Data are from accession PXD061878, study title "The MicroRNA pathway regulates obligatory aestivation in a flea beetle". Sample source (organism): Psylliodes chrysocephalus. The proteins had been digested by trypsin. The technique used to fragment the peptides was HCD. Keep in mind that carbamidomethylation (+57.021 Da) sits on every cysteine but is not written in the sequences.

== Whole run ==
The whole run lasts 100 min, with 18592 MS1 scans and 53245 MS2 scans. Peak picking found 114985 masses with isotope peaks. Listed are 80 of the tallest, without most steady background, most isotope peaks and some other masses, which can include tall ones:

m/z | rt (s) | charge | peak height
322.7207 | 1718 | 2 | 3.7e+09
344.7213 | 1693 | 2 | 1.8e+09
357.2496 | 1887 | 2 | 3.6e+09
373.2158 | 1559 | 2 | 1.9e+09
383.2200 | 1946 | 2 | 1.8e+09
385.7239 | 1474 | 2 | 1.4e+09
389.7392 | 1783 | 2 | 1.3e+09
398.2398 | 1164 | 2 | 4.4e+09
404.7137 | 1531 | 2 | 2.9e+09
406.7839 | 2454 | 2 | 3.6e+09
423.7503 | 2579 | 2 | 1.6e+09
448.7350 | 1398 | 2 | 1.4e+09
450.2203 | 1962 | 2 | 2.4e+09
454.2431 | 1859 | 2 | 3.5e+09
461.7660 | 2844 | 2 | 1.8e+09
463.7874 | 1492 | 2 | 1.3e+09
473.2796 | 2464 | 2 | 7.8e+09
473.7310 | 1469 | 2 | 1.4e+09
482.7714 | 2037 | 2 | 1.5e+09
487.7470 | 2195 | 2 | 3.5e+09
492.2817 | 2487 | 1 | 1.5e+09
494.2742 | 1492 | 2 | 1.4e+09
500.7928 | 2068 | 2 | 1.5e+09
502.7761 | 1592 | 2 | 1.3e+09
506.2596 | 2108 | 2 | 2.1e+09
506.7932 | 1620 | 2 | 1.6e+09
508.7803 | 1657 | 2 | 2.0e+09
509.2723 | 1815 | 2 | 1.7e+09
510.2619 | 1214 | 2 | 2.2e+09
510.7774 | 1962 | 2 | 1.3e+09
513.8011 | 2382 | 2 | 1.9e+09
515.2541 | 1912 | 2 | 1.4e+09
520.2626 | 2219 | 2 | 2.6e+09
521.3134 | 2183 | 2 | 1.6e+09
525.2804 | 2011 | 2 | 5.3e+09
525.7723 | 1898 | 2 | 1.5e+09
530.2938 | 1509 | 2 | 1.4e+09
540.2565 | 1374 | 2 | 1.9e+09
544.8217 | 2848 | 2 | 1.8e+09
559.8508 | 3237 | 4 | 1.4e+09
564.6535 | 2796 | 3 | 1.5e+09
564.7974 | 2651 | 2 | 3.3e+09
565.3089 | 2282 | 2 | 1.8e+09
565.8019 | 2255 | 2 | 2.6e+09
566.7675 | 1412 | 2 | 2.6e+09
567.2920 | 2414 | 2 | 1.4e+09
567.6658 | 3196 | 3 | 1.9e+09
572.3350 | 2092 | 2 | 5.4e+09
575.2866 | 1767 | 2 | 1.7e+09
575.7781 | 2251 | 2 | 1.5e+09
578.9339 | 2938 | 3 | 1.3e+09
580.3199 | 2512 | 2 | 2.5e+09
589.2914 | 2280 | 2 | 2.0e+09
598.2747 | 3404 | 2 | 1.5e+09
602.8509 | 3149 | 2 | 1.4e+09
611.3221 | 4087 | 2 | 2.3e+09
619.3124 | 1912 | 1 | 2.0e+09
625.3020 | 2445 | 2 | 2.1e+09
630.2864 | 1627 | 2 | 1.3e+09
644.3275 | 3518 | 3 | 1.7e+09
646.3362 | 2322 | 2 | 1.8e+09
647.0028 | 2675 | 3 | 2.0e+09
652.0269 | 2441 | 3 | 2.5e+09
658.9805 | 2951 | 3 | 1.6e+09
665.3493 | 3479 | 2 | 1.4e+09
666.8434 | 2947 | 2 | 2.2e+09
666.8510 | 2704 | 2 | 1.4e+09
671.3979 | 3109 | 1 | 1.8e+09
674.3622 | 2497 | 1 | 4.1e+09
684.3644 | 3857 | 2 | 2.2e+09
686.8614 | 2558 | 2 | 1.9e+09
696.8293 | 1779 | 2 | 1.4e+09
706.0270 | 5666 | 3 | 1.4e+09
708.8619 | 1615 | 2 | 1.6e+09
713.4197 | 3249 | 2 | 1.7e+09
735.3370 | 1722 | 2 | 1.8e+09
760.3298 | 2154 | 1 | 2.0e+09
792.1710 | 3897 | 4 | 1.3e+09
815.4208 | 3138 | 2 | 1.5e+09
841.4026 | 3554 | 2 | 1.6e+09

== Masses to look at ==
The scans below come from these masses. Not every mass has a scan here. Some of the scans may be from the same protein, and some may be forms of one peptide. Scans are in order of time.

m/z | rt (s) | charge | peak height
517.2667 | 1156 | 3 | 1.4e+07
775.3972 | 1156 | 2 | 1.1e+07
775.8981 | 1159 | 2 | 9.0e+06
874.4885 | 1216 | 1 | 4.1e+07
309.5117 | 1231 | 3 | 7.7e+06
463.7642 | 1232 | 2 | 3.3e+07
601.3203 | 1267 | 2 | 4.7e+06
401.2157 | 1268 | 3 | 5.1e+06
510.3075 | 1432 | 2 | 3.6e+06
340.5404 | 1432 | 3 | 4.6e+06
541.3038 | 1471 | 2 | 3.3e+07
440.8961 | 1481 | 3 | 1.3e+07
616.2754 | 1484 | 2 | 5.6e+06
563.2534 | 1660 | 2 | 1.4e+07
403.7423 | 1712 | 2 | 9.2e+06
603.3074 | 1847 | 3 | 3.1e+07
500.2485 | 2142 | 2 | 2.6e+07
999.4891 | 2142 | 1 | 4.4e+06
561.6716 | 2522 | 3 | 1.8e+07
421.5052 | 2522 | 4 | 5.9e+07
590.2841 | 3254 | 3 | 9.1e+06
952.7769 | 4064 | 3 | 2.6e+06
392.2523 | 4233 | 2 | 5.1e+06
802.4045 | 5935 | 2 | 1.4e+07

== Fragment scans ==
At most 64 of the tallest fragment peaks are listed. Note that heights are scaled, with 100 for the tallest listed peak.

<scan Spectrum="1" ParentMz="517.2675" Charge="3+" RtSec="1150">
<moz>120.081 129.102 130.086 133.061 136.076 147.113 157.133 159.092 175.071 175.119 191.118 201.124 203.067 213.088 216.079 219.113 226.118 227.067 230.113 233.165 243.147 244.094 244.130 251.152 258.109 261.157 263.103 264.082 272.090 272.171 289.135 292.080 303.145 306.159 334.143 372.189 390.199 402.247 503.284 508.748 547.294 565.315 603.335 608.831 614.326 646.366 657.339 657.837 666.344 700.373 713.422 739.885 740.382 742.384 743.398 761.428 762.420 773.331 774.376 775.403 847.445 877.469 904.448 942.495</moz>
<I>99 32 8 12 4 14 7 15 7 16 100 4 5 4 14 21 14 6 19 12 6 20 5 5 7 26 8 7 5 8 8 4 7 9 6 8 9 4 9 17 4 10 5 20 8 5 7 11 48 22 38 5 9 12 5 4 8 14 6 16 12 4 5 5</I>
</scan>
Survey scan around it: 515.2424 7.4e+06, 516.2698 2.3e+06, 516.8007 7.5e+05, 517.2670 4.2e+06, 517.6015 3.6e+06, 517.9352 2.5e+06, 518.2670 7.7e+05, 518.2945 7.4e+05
Identified fragments: 147.113 y1 | 261.157 y2 | 390.199 y3 | 503.284 y4 | 713.422 y6 | 565.315 y10²⁺ | 608.831 y11²⁺ | 666.344 y12²⁺ | 739.885 y13²⁺ | 219.113 b2 | 334.143 b3 | 129.102 y1-H2O | 130.086 y1-NH3 | 243.147 y2-H2O | 244.130 y2-NH3 | 372.189 y3-H2O | 657.339 y12-H2O²⁺ | 657.837 y12-NH3²⁺ | 191.118 a2 | 775.403 parent²⁺ | 175.071 int(SS) | 203.067 int(DS) | 244.094 int(EN) | 263.103 int(FD) | 120.081 imm F
Matches: {"AFDSSSNKPIIENK": "confident"}
Source protein: NIF3-like protein 1 (PSYICH_LOCUS12375, A0A9P0GGH0)

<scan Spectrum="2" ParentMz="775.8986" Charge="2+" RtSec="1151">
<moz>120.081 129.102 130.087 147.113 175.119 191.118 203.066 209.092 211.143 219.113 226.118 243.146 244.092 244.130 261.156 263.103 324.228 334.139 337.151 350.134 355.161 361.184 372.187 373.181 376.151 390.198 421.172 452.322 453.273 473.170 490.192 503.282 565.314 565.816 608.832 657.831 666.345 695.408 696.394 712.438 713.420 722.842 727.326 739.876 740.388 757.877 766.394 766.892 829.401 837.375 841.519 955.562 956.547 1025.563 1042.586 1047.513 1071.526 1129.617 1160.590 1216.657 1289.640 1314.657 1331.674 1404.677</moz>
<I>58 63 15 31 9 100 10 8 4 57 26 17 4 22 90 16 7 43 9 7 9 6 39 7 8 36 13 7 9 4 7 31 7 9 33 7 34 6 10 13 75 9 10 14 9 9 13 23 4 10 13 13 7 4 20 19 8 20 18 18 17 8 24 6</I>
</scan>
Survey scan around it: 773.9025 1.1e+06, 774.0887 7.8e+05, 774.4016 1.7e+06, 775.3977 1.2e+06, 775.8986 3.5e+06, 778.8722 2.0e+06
Identified fragments: 147.113 y1 | 261.156 y2 | 390.198 y3 | 503.282 y4 | 713.420 y6 | 841.519 y7 | 955.562 y8 | 1042.586 y9 | 1129.617 y10 | 565.314 y10²⁺ | 1216.657 y11 | 608.832 y11²⁺ | 1331.674 y12 | 666.345 y12²⁺ | 739.876 y13²⁺ | 219.113 b2 | 334.139 b3 | 421.172 b4 | 837.375 b8 | 1047.513 b10 | 1160.590 b11 | 1289.640 b12 | 129.102 y1-H2O | 130.087 y1-NH3 | 243.146 y2-H2O | 244.130 y2-NH3 | 372.187 y3-H2O | 695.408 y6-H2O | 696.394 y6-NH3 | 1025.563 y9-NH3 | 1314.657 y12-NH3 | 657.831 y12-NH3²⁺ | 490.192 b5-H2O | 191.118 a2 | 766.394 parent-H2O²⁺ | 766.892 parent-NH3²⁺ | 203.066 int(DS) | 211.143 int(PI) | 244.092 int(EN) | 263.103 int(FD) | 324.228 int(PII) | 350.134 int(FDS) | 452.322 int(KPII) | 453.273 int(PIIE) | 120.081 imm F | 565.816 y10²⁺ M+1
Matches: {"AFDSSSNKPIIENK picked at isotope +1": "confident"}
Source protein: NIF3-like protein 1 (PSYICH_LOCUS12375, A0A9P0GGH0)

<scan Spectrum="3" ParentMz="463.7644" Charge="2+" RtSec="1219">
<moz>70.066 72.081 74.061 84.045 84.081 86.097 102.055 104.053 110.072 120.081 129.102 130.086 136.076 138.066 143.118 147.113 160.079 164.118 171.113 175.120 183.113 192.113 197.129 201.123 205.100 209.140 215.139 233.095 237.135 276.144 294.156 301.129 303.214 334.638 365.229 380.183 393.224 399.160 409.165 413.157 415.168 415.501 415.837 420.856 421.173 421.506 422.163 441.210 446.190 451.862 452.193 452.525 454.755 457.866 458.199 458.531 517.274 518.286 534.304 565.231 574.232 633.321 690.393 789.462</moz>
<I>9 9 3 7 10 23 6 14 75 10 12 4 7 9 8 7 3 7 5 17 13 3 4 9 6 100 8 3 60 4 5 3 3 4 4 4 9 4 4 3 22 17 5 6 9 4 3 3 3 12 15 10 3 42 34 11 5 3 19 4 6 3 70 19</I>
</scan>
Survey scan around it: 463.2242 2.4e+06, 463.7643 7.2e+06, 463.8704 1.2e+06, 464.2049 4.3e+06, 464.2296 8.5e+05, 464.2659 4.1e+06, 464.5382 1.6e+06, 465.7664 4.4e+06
Identified fragments: 175.120 y1 | 534.304 y4 | 690.393 y6 | 789.462 y7 | 237.135 b2 | 294.156 b3 | 393.224 b4 | 517.274 y4-NH3 | 276.144 b3-H2O | 209.140 a2 | 365.229 a4 | 454.755 parent-H2O²⁺ | 197.129 int(VP) | 70.066 imm P | 72.081 imm V | 110.072 imm H | 136.076 imm Y
Matches: {"HVGVPYVR": "fairly confident"}
Source protein: NIF3-like protein 1 (PSYICH_LOCUS12375, A0A9P0GGH0)

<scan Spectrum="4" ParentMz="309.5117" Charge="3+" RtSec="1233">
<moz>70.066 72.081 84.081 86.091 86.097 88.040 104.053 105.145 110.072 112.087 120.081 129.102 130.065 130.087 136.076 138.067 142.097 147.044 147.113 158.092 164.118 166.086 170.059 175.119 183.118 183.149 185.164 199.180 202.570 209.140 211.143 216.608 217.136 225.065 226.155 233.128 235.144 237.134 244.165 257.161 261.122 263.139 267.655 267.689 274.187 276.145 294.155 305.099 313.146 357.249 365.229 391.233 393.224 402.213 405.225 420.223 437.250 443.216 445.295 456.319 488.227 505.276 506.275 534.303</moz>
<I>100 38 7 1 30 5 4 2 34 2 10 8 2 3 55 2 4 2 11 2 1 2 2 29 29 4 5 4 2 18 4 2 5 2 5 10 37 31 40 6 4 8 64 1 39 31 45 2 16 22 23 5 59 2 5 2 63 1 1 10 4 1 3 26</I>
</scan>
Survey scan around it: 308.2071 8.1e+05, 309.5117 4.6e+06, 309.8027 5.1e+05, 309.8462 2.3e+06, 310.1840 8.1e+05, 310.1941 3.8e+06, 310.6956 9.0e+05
Same neutral mass as scan 3, at another charge and at about the same time. Shared peaks include scan 3's b2, b3, b4, y1 and y4.
Identified fragments: 175.119 y1 | 274.187 y2 | 437.250 y3 | 534.303 y4 | 267.655 y4²⁺ | 237.134 b2 | 294.155 b3 | 393.224 b4 | 158.092 y1-NH3 | 257.161 y2-NH3 | 420.223 y3-NH3 | 276.145 b3-H2O | 209.140 a2 | 365.229 a4 | 233.128 int(PY-CO) | 235.144 int(YV-CO) | 261.122 int(PY) | 263.139 int(YV) | 70.066 imm P | 72.081 imm V | 110.072 imm H | 112.087 imm R-NH3 | 136.076 imm Y
Matches: {"HVGVPYVR": "confident"}
Source protein: NIF3-like protein 1 (PSYICH_LOCUS12375, A0A9P0GGH0)

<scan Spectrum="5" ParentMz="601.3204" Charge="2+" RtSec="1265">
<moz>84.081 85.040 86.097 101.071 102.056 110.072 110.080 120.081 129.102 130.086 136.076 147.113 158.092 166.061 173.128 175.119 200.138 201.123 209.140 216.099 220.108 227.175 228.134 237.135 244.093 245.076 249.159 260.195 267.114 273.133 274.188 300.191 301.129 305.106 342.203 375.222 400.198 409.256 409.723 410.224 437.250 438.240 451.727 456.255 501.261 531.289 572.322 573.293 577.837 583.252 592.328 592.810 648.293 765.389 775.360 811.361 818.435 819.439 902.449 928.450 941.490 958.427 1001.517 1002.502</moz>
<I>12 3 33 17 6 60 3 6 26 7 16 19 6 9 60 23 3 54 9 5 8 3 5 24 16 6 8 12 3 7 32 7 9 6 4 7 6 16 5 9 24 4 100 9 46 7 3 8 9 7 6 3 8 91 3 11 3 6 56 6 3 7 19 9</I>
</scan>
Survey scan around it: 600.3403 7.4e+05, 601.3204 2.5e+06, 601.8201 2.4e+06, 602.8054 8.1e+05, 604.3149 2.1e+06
Identified fragments: 175.119 y1 | 274.188 y2 | 531.289 y4 | 765.389 y6 | 902.449 y7 | 451.727 y7²⁺ | 1001.517 y8 | 501.261 y8²⁺ | 201.123 b2 | 300.191 b3 | 437.250 b4 | 928.450 b8 | 158.092 y1-NH3 | 173.128 a2 | 409.256 a4 | 592.810 parent-NH3²⁺ | 209.140 int(VH-CO) | 237.135 int(VH) | 273.133 int(HY-CO) | 301.129 int(HY) | 400.198 int(VHY) | 86.097 imm L/I | 101.071 imm Q | 102.056 imm E | 110.072 imm H | 136.076 imm Y
Matches: {"SIVHYAQEVR": "confident"}
Source protein: Partial AB-hydrolase lipase domain-containing protein (PSYICH_LOCUS4970, A0A9P0CQ63)

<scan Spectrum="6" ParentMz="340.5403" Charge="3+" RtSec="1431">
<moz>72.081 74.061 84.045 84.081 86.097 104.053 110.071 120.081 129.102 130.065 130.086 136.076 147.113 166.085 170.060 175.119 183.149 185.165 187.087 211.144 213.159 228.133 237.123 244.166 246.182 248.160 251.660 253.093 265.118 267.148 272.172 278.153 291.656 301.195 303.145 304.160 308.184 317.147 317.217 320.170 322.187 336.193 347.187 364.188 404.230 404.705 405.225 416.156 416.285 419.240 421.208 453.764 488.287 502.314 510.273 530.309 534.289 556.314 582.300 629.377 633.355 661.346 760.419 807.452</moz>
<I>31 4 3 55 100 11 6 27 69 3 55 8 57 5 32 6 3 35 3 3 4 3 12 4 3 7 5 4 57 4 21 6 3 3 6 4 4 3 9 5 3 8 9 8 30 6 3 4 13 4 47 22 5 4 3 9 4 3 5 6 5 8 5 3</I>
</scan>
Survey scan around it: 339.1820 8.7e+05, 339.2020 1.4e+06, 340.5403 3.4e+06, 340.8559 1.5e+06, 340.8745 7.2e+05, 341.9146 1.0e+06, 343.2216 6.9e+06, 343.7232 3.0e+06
Identified fragments: 147.113 y1 | 74.061 y1²⁺ | 278.153 y2 | 488.287 y4 | 807.452 y6 | 404.230 y6²⁺ | 453.764 y7²⁺ | 213.159 b2 | 629.377 b5 | 129.102 y1-H2O | 130.086 y1-NH3 | 185.165 a2 | 183.149 int(PL-CO) | 211.144 int(PL) | 320.170 int(YR) | 419.240 int(VYR) | 530.309 int(YRPL) | 72.081 imm V | 84.081 imm K-NH3 | 86.097 imm L/I | 104.053 imm M | 136.076 imm Y
Matches: {"LVYRPLMK": "confident"}
Source protein: Partial AB-hydrolase lipase domain-containing protein (PSYICH_LOCUS4970, A0A9P0CQ63)

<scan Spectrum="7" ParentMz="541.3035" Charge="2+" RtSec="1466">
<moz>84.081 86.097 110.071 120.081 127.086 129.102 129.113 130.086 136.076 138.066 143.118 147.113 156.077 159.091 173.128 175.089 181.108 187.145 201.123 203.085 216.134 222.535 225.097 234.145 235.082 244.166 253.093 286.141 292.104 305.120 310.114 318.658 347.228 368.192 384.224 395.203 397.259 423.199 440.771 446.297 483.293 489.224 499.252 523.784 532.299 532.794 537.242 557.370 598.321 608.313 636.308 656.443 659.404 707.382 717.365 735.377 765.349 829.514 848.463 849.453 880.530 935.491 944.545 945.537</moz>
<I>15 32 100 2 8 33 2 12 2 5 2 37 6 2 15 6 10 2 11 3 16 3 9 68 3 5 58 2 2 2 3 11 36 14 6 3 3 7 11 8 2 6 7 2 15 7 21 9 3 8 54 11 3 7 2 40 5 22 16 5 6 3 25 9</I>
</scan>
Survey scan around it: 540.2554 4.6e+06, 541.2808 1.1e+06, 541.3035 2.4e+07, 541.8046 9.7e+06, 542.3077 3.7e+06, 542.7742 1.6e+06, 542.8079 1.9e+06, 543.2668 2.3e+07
Identified fragments: 147.113 y1 | 234.145 y2 | 347.228 y3 | 446.297 y4 | 659.404 y6 | 829.514 y8 | 944.545 y9 | 253.093 b2 | 310.114 b3 | 423.199 b4 | 537.242 b5 | 636.308 b6 | 318.658 b6²⁺ | 735.377 b7 | 368.192 b7²⁺ | 848.463 b8 | 935.491 b9 | 129.102 y1-H2O | 130.086 y1-NH3 | 216.134 y2-H2O | 235.082 b2-H2O | 292.104 b3-H2O | 717.365 b7-H2O | 225.097 a2 | 395.203 a4 | 608.313 a6 | 707.382 a7 | 532.299 parent-H2O²⁺ | 532.794 parent-NH3²⁺ | 173.128 int(LS-CO) | 201.123 int(LS) | 286.141 int(DGL) | 384.224 int(GLNV) | 84.081 imm K-NH3 | 86.097 imm L/I | 110.071 imm H
Matches: {"HDGLNVVLSK": "confident"}
Source protein: NIF3-like protein 1 (PSYICH_LOCUS12375, A0A9P0GGH0)

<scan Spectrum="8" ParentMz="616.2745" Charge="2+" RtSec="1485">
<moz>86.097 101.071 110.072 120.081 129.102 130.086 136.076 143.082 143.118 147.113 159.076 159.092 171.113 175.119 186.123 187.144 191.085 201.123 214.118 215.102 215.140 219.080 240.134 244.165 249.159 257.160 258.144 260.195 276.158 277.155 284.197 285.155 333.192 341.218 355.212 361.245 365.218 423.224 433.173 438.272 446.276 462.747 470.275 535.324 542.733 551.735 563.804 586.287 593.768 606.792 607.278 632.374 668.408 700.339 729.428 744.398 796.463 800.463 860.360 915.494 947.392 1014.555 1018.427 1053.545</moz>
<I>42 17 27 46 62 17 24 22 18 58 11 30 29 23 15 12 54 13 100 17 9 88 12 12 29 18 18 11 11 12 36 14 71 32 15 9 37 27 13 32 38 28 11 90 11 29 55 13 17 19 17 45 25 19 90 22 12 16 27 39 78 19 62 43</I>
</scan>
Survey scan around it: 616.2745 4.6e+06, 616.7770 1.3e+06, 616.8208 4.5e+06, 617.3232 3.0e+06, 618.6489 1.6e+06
Identified fragments: 147.113 y1 | 276.158 y2 | 423.224 y3 | 586.287 y4 | 860.360 y6 | 947.392 y7 | 1018.427 y8 | 214.118 b3 | 285.155 b4 | 129.102 y1-H2O | 130.086 y1-NH3 | 258.144 y2-H2O | 186.123 a3 | 257.160 a4 | 120.081 imm F | 136.076 imm Y
Matches: {"GGVASCNYFEK": "confident"}
Source protein: Partial AB-hydrolase lipase domain-containing protein (PSYICH_LOCUS4970, A0A9P0CQ63)
Probably co-isolated: SMVDAPPPPPPK/2 at m/z 616.82, with 219.080 b2 | 244.165 y2 | 341.218 y3 | 433.173 b4 | 438.272 y4 | 535.324 y5 | 632.374 y6 | 729.428 y7 | 800.463 y8 | 915.494 y9 | 1014.555 y10

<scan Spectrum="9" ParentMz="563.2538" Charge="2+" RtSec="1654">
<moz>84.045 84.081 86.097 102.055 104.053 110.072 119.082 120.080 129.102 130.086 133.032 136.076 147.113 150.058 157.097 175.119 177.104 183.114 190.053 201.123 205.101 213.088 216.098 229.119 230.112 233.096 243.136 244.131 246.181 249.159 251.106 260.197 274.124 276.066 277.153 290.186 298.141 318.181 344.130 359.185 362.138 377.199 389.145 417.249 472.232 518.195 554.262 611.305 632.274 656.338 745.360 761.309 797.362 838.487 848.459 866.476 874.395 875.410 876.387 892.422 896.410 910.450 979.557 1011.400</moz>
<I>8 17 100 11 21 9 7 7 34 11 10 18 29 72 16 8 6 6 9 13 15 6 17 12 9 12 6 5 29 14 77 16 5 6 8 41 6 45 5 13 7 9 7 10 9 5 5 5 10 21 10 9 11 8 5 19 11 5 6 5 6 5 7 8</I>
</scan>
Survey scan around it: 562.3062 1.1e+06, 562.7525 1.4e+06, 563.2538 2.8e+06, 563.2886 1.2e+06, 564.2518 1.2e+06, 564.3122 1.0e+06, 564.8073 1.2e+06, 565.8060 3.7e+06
Identified fragments: 150.058 y1 | 251.106 y2 | 1011.400 y8 | 229.119 b2 | 472.232 b4 | 632.274 b5 | 745.360 b6 | 874.395 b7 | 233.096 y2-H2O | 362.138 y3-H2O | 201.123 a2 | 518.195 int(DCLE) | 84.045 imm E-H2O | 84.081 imm K-NH3 | 86.097 imm L/I | 102.055 imm E | 104.053 imm M
Matches: {"IDKDCLETM picked at isotope +1": "confident"}
Source protein: NIF3-like protein 1 (PSYICH_LOCUS12375, A0A9P0GGH0)

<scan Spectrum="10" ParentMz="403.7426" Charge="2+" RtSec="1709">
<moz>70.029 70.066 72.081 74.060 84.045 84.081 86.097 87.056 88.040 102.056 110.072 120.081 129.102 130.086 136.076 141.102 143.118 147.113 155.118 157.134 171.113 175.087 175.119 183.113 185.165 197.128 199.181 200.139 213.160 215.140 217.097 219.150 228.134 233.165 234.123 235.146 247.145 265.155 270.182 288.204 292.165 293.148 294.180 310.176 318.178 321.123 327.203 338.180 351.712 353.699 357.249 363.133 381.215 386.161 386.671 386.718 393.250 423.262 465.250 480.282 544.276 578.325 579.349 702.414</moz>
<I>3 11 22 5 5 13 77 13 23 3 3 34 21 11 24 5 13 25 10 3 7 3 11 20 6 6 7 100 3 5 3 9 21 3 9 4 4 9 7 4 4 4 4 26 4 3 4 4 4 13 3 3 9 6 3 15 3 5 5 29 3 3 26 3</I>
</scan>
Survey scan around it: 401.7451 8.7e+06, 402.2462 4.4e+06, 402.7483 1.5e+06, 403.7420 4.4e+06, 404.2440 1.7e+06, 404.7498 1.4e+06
Identified fragments: 147.113 y1 | 310.176 y2 | 423.262 y3 | 480.282 y4 | 579.349 y5 | 228.134 b2 | 327.203 b3 | 129.102 y1-H2O | 130.086 y1-NH3 | 292.165 y2-H2O | 293.148 y2-NH3 | 87.056 a1 | 200.139 a2 | 143.118 int(GL-CO) | 171.113 int(GL) | 185.165 int(LV-CO) | 213.160 int(LV) | 270.182 int(LVG) | 72.081 imm V | 84.081 imm K-NH3 | 86.097 imm L/I | 136.076 imm Y
Matches: {"NLVGLYK": "confident"}
Source protein: Partial AB-hydrolase lipase domain-containing protein (PSYICH_LOCUS4970, A0A9P0CQ63)

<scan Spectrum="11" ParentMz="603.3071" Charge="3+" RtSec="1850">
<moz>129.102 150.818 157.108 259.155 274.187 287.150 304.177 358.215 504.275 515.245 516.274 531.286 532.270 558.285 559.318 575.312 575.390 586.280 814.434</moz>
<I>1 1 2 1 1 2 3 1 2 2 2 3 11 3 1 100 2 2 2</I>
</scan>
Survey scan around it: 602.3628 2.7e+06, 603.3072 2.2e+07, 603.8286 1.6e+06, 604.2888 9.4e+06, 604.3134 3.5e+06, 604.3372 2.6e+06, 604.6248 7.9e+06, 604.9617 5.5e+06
Identified fragments: nothing assigned
Matches: no peptide assigned

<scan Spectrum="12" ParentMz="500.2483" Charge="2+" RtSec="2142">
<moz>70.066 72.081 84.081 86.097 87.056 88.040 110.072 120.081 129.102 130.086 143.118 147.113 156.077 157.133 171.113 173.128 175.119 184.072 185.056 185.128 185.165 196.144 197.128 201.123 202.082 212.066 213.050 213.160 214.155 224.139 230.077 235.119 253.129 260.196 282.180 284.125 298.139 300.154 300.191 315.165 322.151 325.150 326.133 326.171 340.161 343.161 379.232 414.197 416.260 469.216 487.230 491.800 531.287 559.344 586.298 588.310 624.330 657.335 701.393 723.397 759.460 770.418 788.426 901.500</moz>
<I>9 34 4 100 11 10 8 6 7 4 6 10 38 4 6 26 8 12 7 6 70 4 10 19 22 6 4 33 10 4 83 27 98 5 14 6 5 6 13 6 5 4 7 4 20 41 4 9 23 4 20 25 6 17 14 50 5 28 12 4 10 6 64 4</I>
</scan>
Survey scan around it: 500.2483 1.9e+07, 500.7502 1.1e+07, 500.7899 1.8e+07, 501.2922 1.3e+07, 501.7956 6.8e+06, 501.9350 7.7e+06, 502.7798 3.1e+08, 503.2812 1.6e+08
Identified fragments: 156.077 y1 | 253.129 y2 | 340.161 y3 | 487.230 y4 | 586.298 y5 | 657.335 y6 | 770.418 y7 | 230.077 b2 | 343.161 b3 | 414.197 b4 | 235.119 y2-H2O | 322.151 y3-H2O | 469.216 y4-H2O | 212.066 b2-H2O | 213.050 b2-NH3 | 325.150 b3-H2O | 326.133 b3-NH3 | 87.056 a1 | 202.082 a2 | 315.165 a3 | 143.118 int(AV-CO) | 157.133 int(IA-CO) | 171.113 int(AV) | 185.128 int(IA) | 300.154 int(DIA) | 70.066 imm P | 72.081 imm V | 86.097 imm L/I | 88.040 imm D | 110.072 imm H | 120.081 imm F
Matches: {"NDIAVFSPH": "confident"}
Source protein: NIF3-like protein 1 (PSYICH_LOCUS12375, A0A9P0GGH0)

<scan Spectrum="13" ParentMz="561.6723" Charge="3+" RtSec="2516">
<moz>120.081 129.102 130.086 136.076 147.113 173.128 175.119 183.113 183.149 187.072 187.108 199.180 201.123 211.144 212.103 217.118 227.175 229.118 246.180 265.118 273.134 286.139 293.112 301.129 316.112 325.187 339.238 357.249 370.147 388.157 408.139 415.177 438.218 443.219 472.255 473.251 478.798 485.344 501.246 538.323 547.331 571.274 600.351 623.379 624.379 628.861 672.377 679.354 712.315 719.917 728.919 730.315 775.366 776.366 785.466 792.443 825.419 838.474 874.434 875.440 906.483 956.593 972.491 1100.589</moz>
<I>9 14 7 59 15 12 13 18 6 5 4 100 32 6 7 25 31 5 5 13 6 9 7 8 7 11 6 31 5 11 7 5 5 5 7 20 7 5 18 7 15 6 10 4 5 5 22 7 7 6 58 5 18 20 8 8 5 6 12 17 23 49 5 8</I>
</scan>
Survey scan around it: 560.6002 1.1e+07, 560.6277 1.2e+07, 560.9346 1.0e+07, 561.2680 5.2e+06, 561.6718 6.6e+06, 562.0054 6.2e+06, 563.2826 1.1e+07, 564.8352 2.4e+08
Identified fragments: 147.113 y1 | 357.249 y3 | 485.344 y4 | 956.593 y8 | 478.798 y8²⁺ | 547.331 y9²⁺ | 628.861 y10²⁺ | 672.377 y11²⁺ | 728.919 y12²⁺ | 785.466 y13²⁺ | 227.175 b2 | 129.102 y1-H2O | 130.086 y1-NH3 | 339.238 y3-H2O | 719.917 y12-H2O²⁺ | 199.180 a2 | 173.128 int(IS-CO) | 183.113 int(IS-H2O) | 183.149 int(PL-CO) | 201.123 int(IS) | 211.144 int(PL) | 212.103 int(PN) | 273.134 int(YH-CO) | 301.129 int(YH) | 325.187 int(PNI) | 472.255 int(PNIF) | 501.246 int(ISYH) | 600.351 int(PNIFK) | 120.081 imm F | 136.076 imm Y
Matches: {"LIISYHPNIFKPLK": "confident"}
Source protein: NIF3-like protein 1 (PSYICH_LOCUS12375, A0A9P0GGH0)

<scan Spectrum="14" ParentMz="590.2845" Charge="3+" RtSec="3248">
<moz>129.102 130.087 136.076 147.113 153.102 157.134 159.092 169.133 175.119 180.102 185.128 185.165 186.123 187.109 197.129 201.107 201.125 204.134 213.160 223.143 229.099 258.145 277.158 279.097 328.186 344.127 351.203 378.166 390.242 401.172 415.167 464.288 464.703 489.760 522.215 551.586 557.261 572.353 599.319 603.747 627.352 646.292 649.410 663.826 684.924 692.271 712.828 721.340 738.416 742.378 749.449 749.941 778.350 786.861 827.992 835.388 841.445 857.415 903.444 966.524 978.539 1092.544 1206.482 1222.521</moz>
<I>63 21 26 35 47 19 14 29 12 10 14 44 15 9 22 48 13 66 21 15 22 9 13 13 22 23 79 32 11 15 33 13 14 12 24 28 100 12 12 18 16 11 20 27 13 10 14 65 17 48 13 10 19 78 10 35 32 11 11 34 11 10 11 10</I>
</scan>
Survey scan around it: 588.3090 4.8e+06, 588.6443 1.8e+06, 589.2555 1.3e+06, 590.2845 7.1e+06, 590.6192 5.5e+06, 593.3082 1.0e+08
Identified fragments: 147.113 y1 | 204.134 y2 | 351.203 y3 | 464.288 y4 | 627.352 y5 | 742.378 y6 | 841.445 y7 | 489.760 y8²⁺ | 1092.544 y9 | 663.826 y11²⁺ | 721.340 y12²⁺ | 786.861 y13²⁺ | 835.388 y14²⁺ | 557.261 y14³⁺ | 197.129 b2 | 464.703 b8²⁺ | 129.102 y1-H2O | 130.087 y1-NH3 | 186.123 y2-H2O | 187.109 y2-NH3 | 712.828 y12-NH3²⁺ | 778.350 y13-NH3²⁺ | 169.133 a2 | 201.107 int(PM-CO) | 229.099 int(PM) | 279.097 int(DY) | 344.127 int(PMD) | 378.166 int(VDY) | 692.271 int(PMDSFN) | 136.076 imm Y
Matches: {"VPMDSFNHVDYIFGK": "confident"}
Source protein: Partial AB-hydrolase lipase domain-containing protein (PSYICH_LOCUS4970, A0A9P0CQ63)

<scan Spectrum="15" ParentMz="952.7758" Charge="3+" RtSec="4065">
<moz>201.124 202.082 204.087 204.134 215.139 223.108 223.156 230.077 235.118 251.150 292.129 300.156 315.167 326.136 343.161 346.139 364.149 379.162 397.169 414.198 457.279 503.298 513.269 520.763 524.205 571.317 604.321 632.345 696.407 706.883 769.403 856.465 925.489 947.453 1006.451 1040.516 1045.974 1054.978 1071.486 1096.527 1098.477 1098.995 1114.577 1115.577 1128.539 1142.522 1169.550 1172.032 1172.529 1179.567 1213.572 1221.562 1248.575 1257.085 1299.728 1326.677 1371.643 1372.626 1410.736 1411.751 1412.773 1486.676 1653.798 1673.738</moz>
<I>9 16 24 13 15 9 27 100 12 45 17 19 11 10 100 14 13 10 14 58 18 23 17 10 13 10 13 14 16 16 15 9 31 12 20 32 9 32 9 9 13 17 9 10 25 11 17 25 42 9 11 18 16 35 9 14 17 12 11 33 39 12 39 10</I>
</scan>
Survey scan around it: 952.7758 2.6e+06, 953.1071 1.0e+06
Identified fragments: 204.134 y2 | 503.298 y4 | 632.345 y5 | 769.403 y6 | 925.489 y8 | 1040.516 y9 | 520.763 y9²⁺ | 1169.550 y10 | 1371.643 y12 | 1486.676 y13 | 1006.451 y17²⁺ | 1054.978 y18²⁺ | 1098.477 y19²⁺ | 1172.032 y20²⁺ | 1221.562 y21²⁺ | 1257.085 y22²⁺ | 230.077 b2 | 343.161 b3 | 414.198 b4 | 513.269 b5 | 1045.974 y18-H2O²⁺ | 1248.575 y22-NH3²⁺ | 326.136 b3-NH3 | 397.169 b4-NH3 | 202.082 a2 | 315.167 a3 | 235.118 int(PH) | 300.156 int(DIA) | 1172.529 y20²⁺ M+1
Matches: {"NDIAVFSPHTTWDAMEN[Deamidated]GVHEWLGK picked at isotope +1": "fairly confident"}
Source protein: NIF3-like protein 1 (PSYICH_LOCUS12375, A0A9P0GGH0)

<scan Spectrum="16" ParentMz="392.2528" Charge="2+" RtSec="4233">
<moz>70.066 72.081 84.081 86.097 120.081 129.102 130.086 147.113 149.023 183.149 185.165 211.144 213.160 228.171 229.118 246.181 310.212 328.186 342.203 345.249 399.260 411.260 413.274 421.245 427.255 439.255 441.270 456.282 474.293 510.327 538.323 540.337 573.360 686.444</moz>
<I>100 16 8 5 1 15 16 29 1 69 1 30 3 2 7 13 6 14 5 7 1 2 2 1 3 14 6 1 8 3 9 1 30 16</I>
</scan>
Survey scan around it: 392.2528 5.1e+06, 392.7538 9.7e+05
Identified fragments: 147.113 y1 | 246.181 y2 | 345.249 y3 | 474.293 y4 | 573.360 y5 | 686.444 y6 | 211.144 b2 | 310.212 b3 | 439.255 b4 | 538.323 b5 | 129.102 y1-H2O | 130.086 y1-NH3 | 228.171 y2-H2O | 456.282 y4-H2O | 421.245 b4-H2O | 183.149 a2 | 411.260 a4 | 510.327 a5 | 185.165 int(LV-CO) | 213.160 int(LV) | 229.118 int(VE) | 328.186 int(VEV) | 342.203 int(LVE) | 427.255 int(VEVV) | 441.270 int(LVEV) | 70.066 imm P | 72.081 imm V | 84.081 imm K-NH3 | 86.097 imm L/I
Matches: {"PLVEVVK": "confident"}
Source protein: NIF3-like protein 1 (PSYICH_LOCUS12375, A0A9P0GGH0)

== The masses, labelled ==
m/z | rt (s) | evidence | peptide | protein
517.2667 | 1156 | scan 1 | AFDSSSNKPIIENK | NIF3-like protein 1 (A0A9P0GGH0)
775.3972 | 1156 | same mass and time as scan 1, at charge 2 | AFDSSSNKPIIENK | NIF3-like protein 1 (A0A9P0GGH0)
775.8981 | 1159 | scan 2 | AFDSSSNKPIIENK picked at isotope +1 | NIF3-like protein 1 (A0A9P0GGH0)
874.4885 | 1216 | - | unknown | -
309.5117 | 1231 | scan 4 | HVGVPYVR | NIF3-like protein 1 (A0A9P0GGH0)
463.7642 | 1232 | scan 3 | HVGVPYVR | NIF3-like protein 1 (A0A9P0GGH0)
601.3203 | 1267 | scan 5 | SIVHYAQEVR | Partial AB-hydrolase lipase domain-containing protein (A0A9P0CQ63)
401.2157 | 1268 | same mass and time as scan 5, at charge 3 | SIVHYAQEVR | Partial AB-hydrolase lipase domain-containing protein (A0A9P0CQ63)
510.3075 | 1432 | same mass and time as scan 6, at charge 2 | LVYRPLMK | Partial AB-hydrolase lipase domain-containing protein (A0A9P0CQ63)
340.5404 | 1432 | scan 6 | LVYRPLMK | Partial AB-hydrolase lipase domain-containing protein (A0A9P0CQ63)
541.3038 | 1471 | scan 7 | HDGLNVVLSK | NIF3-like protein 1 (A0A9P0GGH0)
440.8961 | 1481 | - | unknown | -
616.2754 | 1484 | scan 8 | GGVASCNYFEK | Partial AB-hydrolase lipase domain-containing protein (A0A9P0CQ63)
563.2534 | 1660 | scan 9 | IDKDCLETM picked at isotope +1 | NIF3-like protein 1 (A0A9P0GGH0)
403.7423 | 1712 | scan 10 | NLVGLYK | Partial AB-hydrolase lipase domain-containing protein (A0A9P0CQ63)
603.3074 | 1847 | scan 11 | unknown | -
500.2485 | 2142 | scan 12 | NDIAVFSPH | NIF3-like protein 1 (A0A9P0GGH0)
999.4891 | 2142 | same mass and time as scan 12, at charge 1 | NDIAVFSPH | NIF3-like protein 1 (A0A9P0GGH0)
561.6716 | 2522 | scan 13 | LIISYHPNIFKPLK | NIF3-like protein 1 (A0A9P0GGH0)
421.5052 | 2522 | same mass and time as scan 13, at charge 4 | LIISYHPNIFKPLK | NIF3-like protein 1 (A0A9P0GGH0)
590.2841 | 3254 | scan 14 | VPMDSFNHVDYIFGK | Partial AB-hydrolase lipase domain-containing protein (A0A9P0CQ63)
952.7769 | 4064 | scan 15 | NDIAVFSPHTTWDAMEN[Deamidated]GVHEWLGK picked at isotope +1 | NIF3-like protein 1 (A0A9P0GGH0)
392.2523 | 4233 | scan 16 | PLVEVVK | NIF3-like protein 1 (A0A9P0GGH0)
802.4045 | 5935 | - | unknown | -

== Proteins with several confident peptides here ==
- Scans 1, 2, 3, 4, 7, 9, 12, 13, 15 and 16: 8 peptides of NIF3-like protein 1 (PSYICH_LOCUS12375, A0A9P0GGH0). These scans cover residues 38-44, 97-110, 128-166, 196-203 and 280-298 of its 298 residues.
- Scans 5, 6, 8, 10 and 14: 5 peptides of Partial AB-hydrolase lipase domain-containing protein (PSYICH_LOCUS4970, A0A9P0CQ63). These scans cover residues 81-91, 393-402, 463-484 and 489-496 of its 504 residues.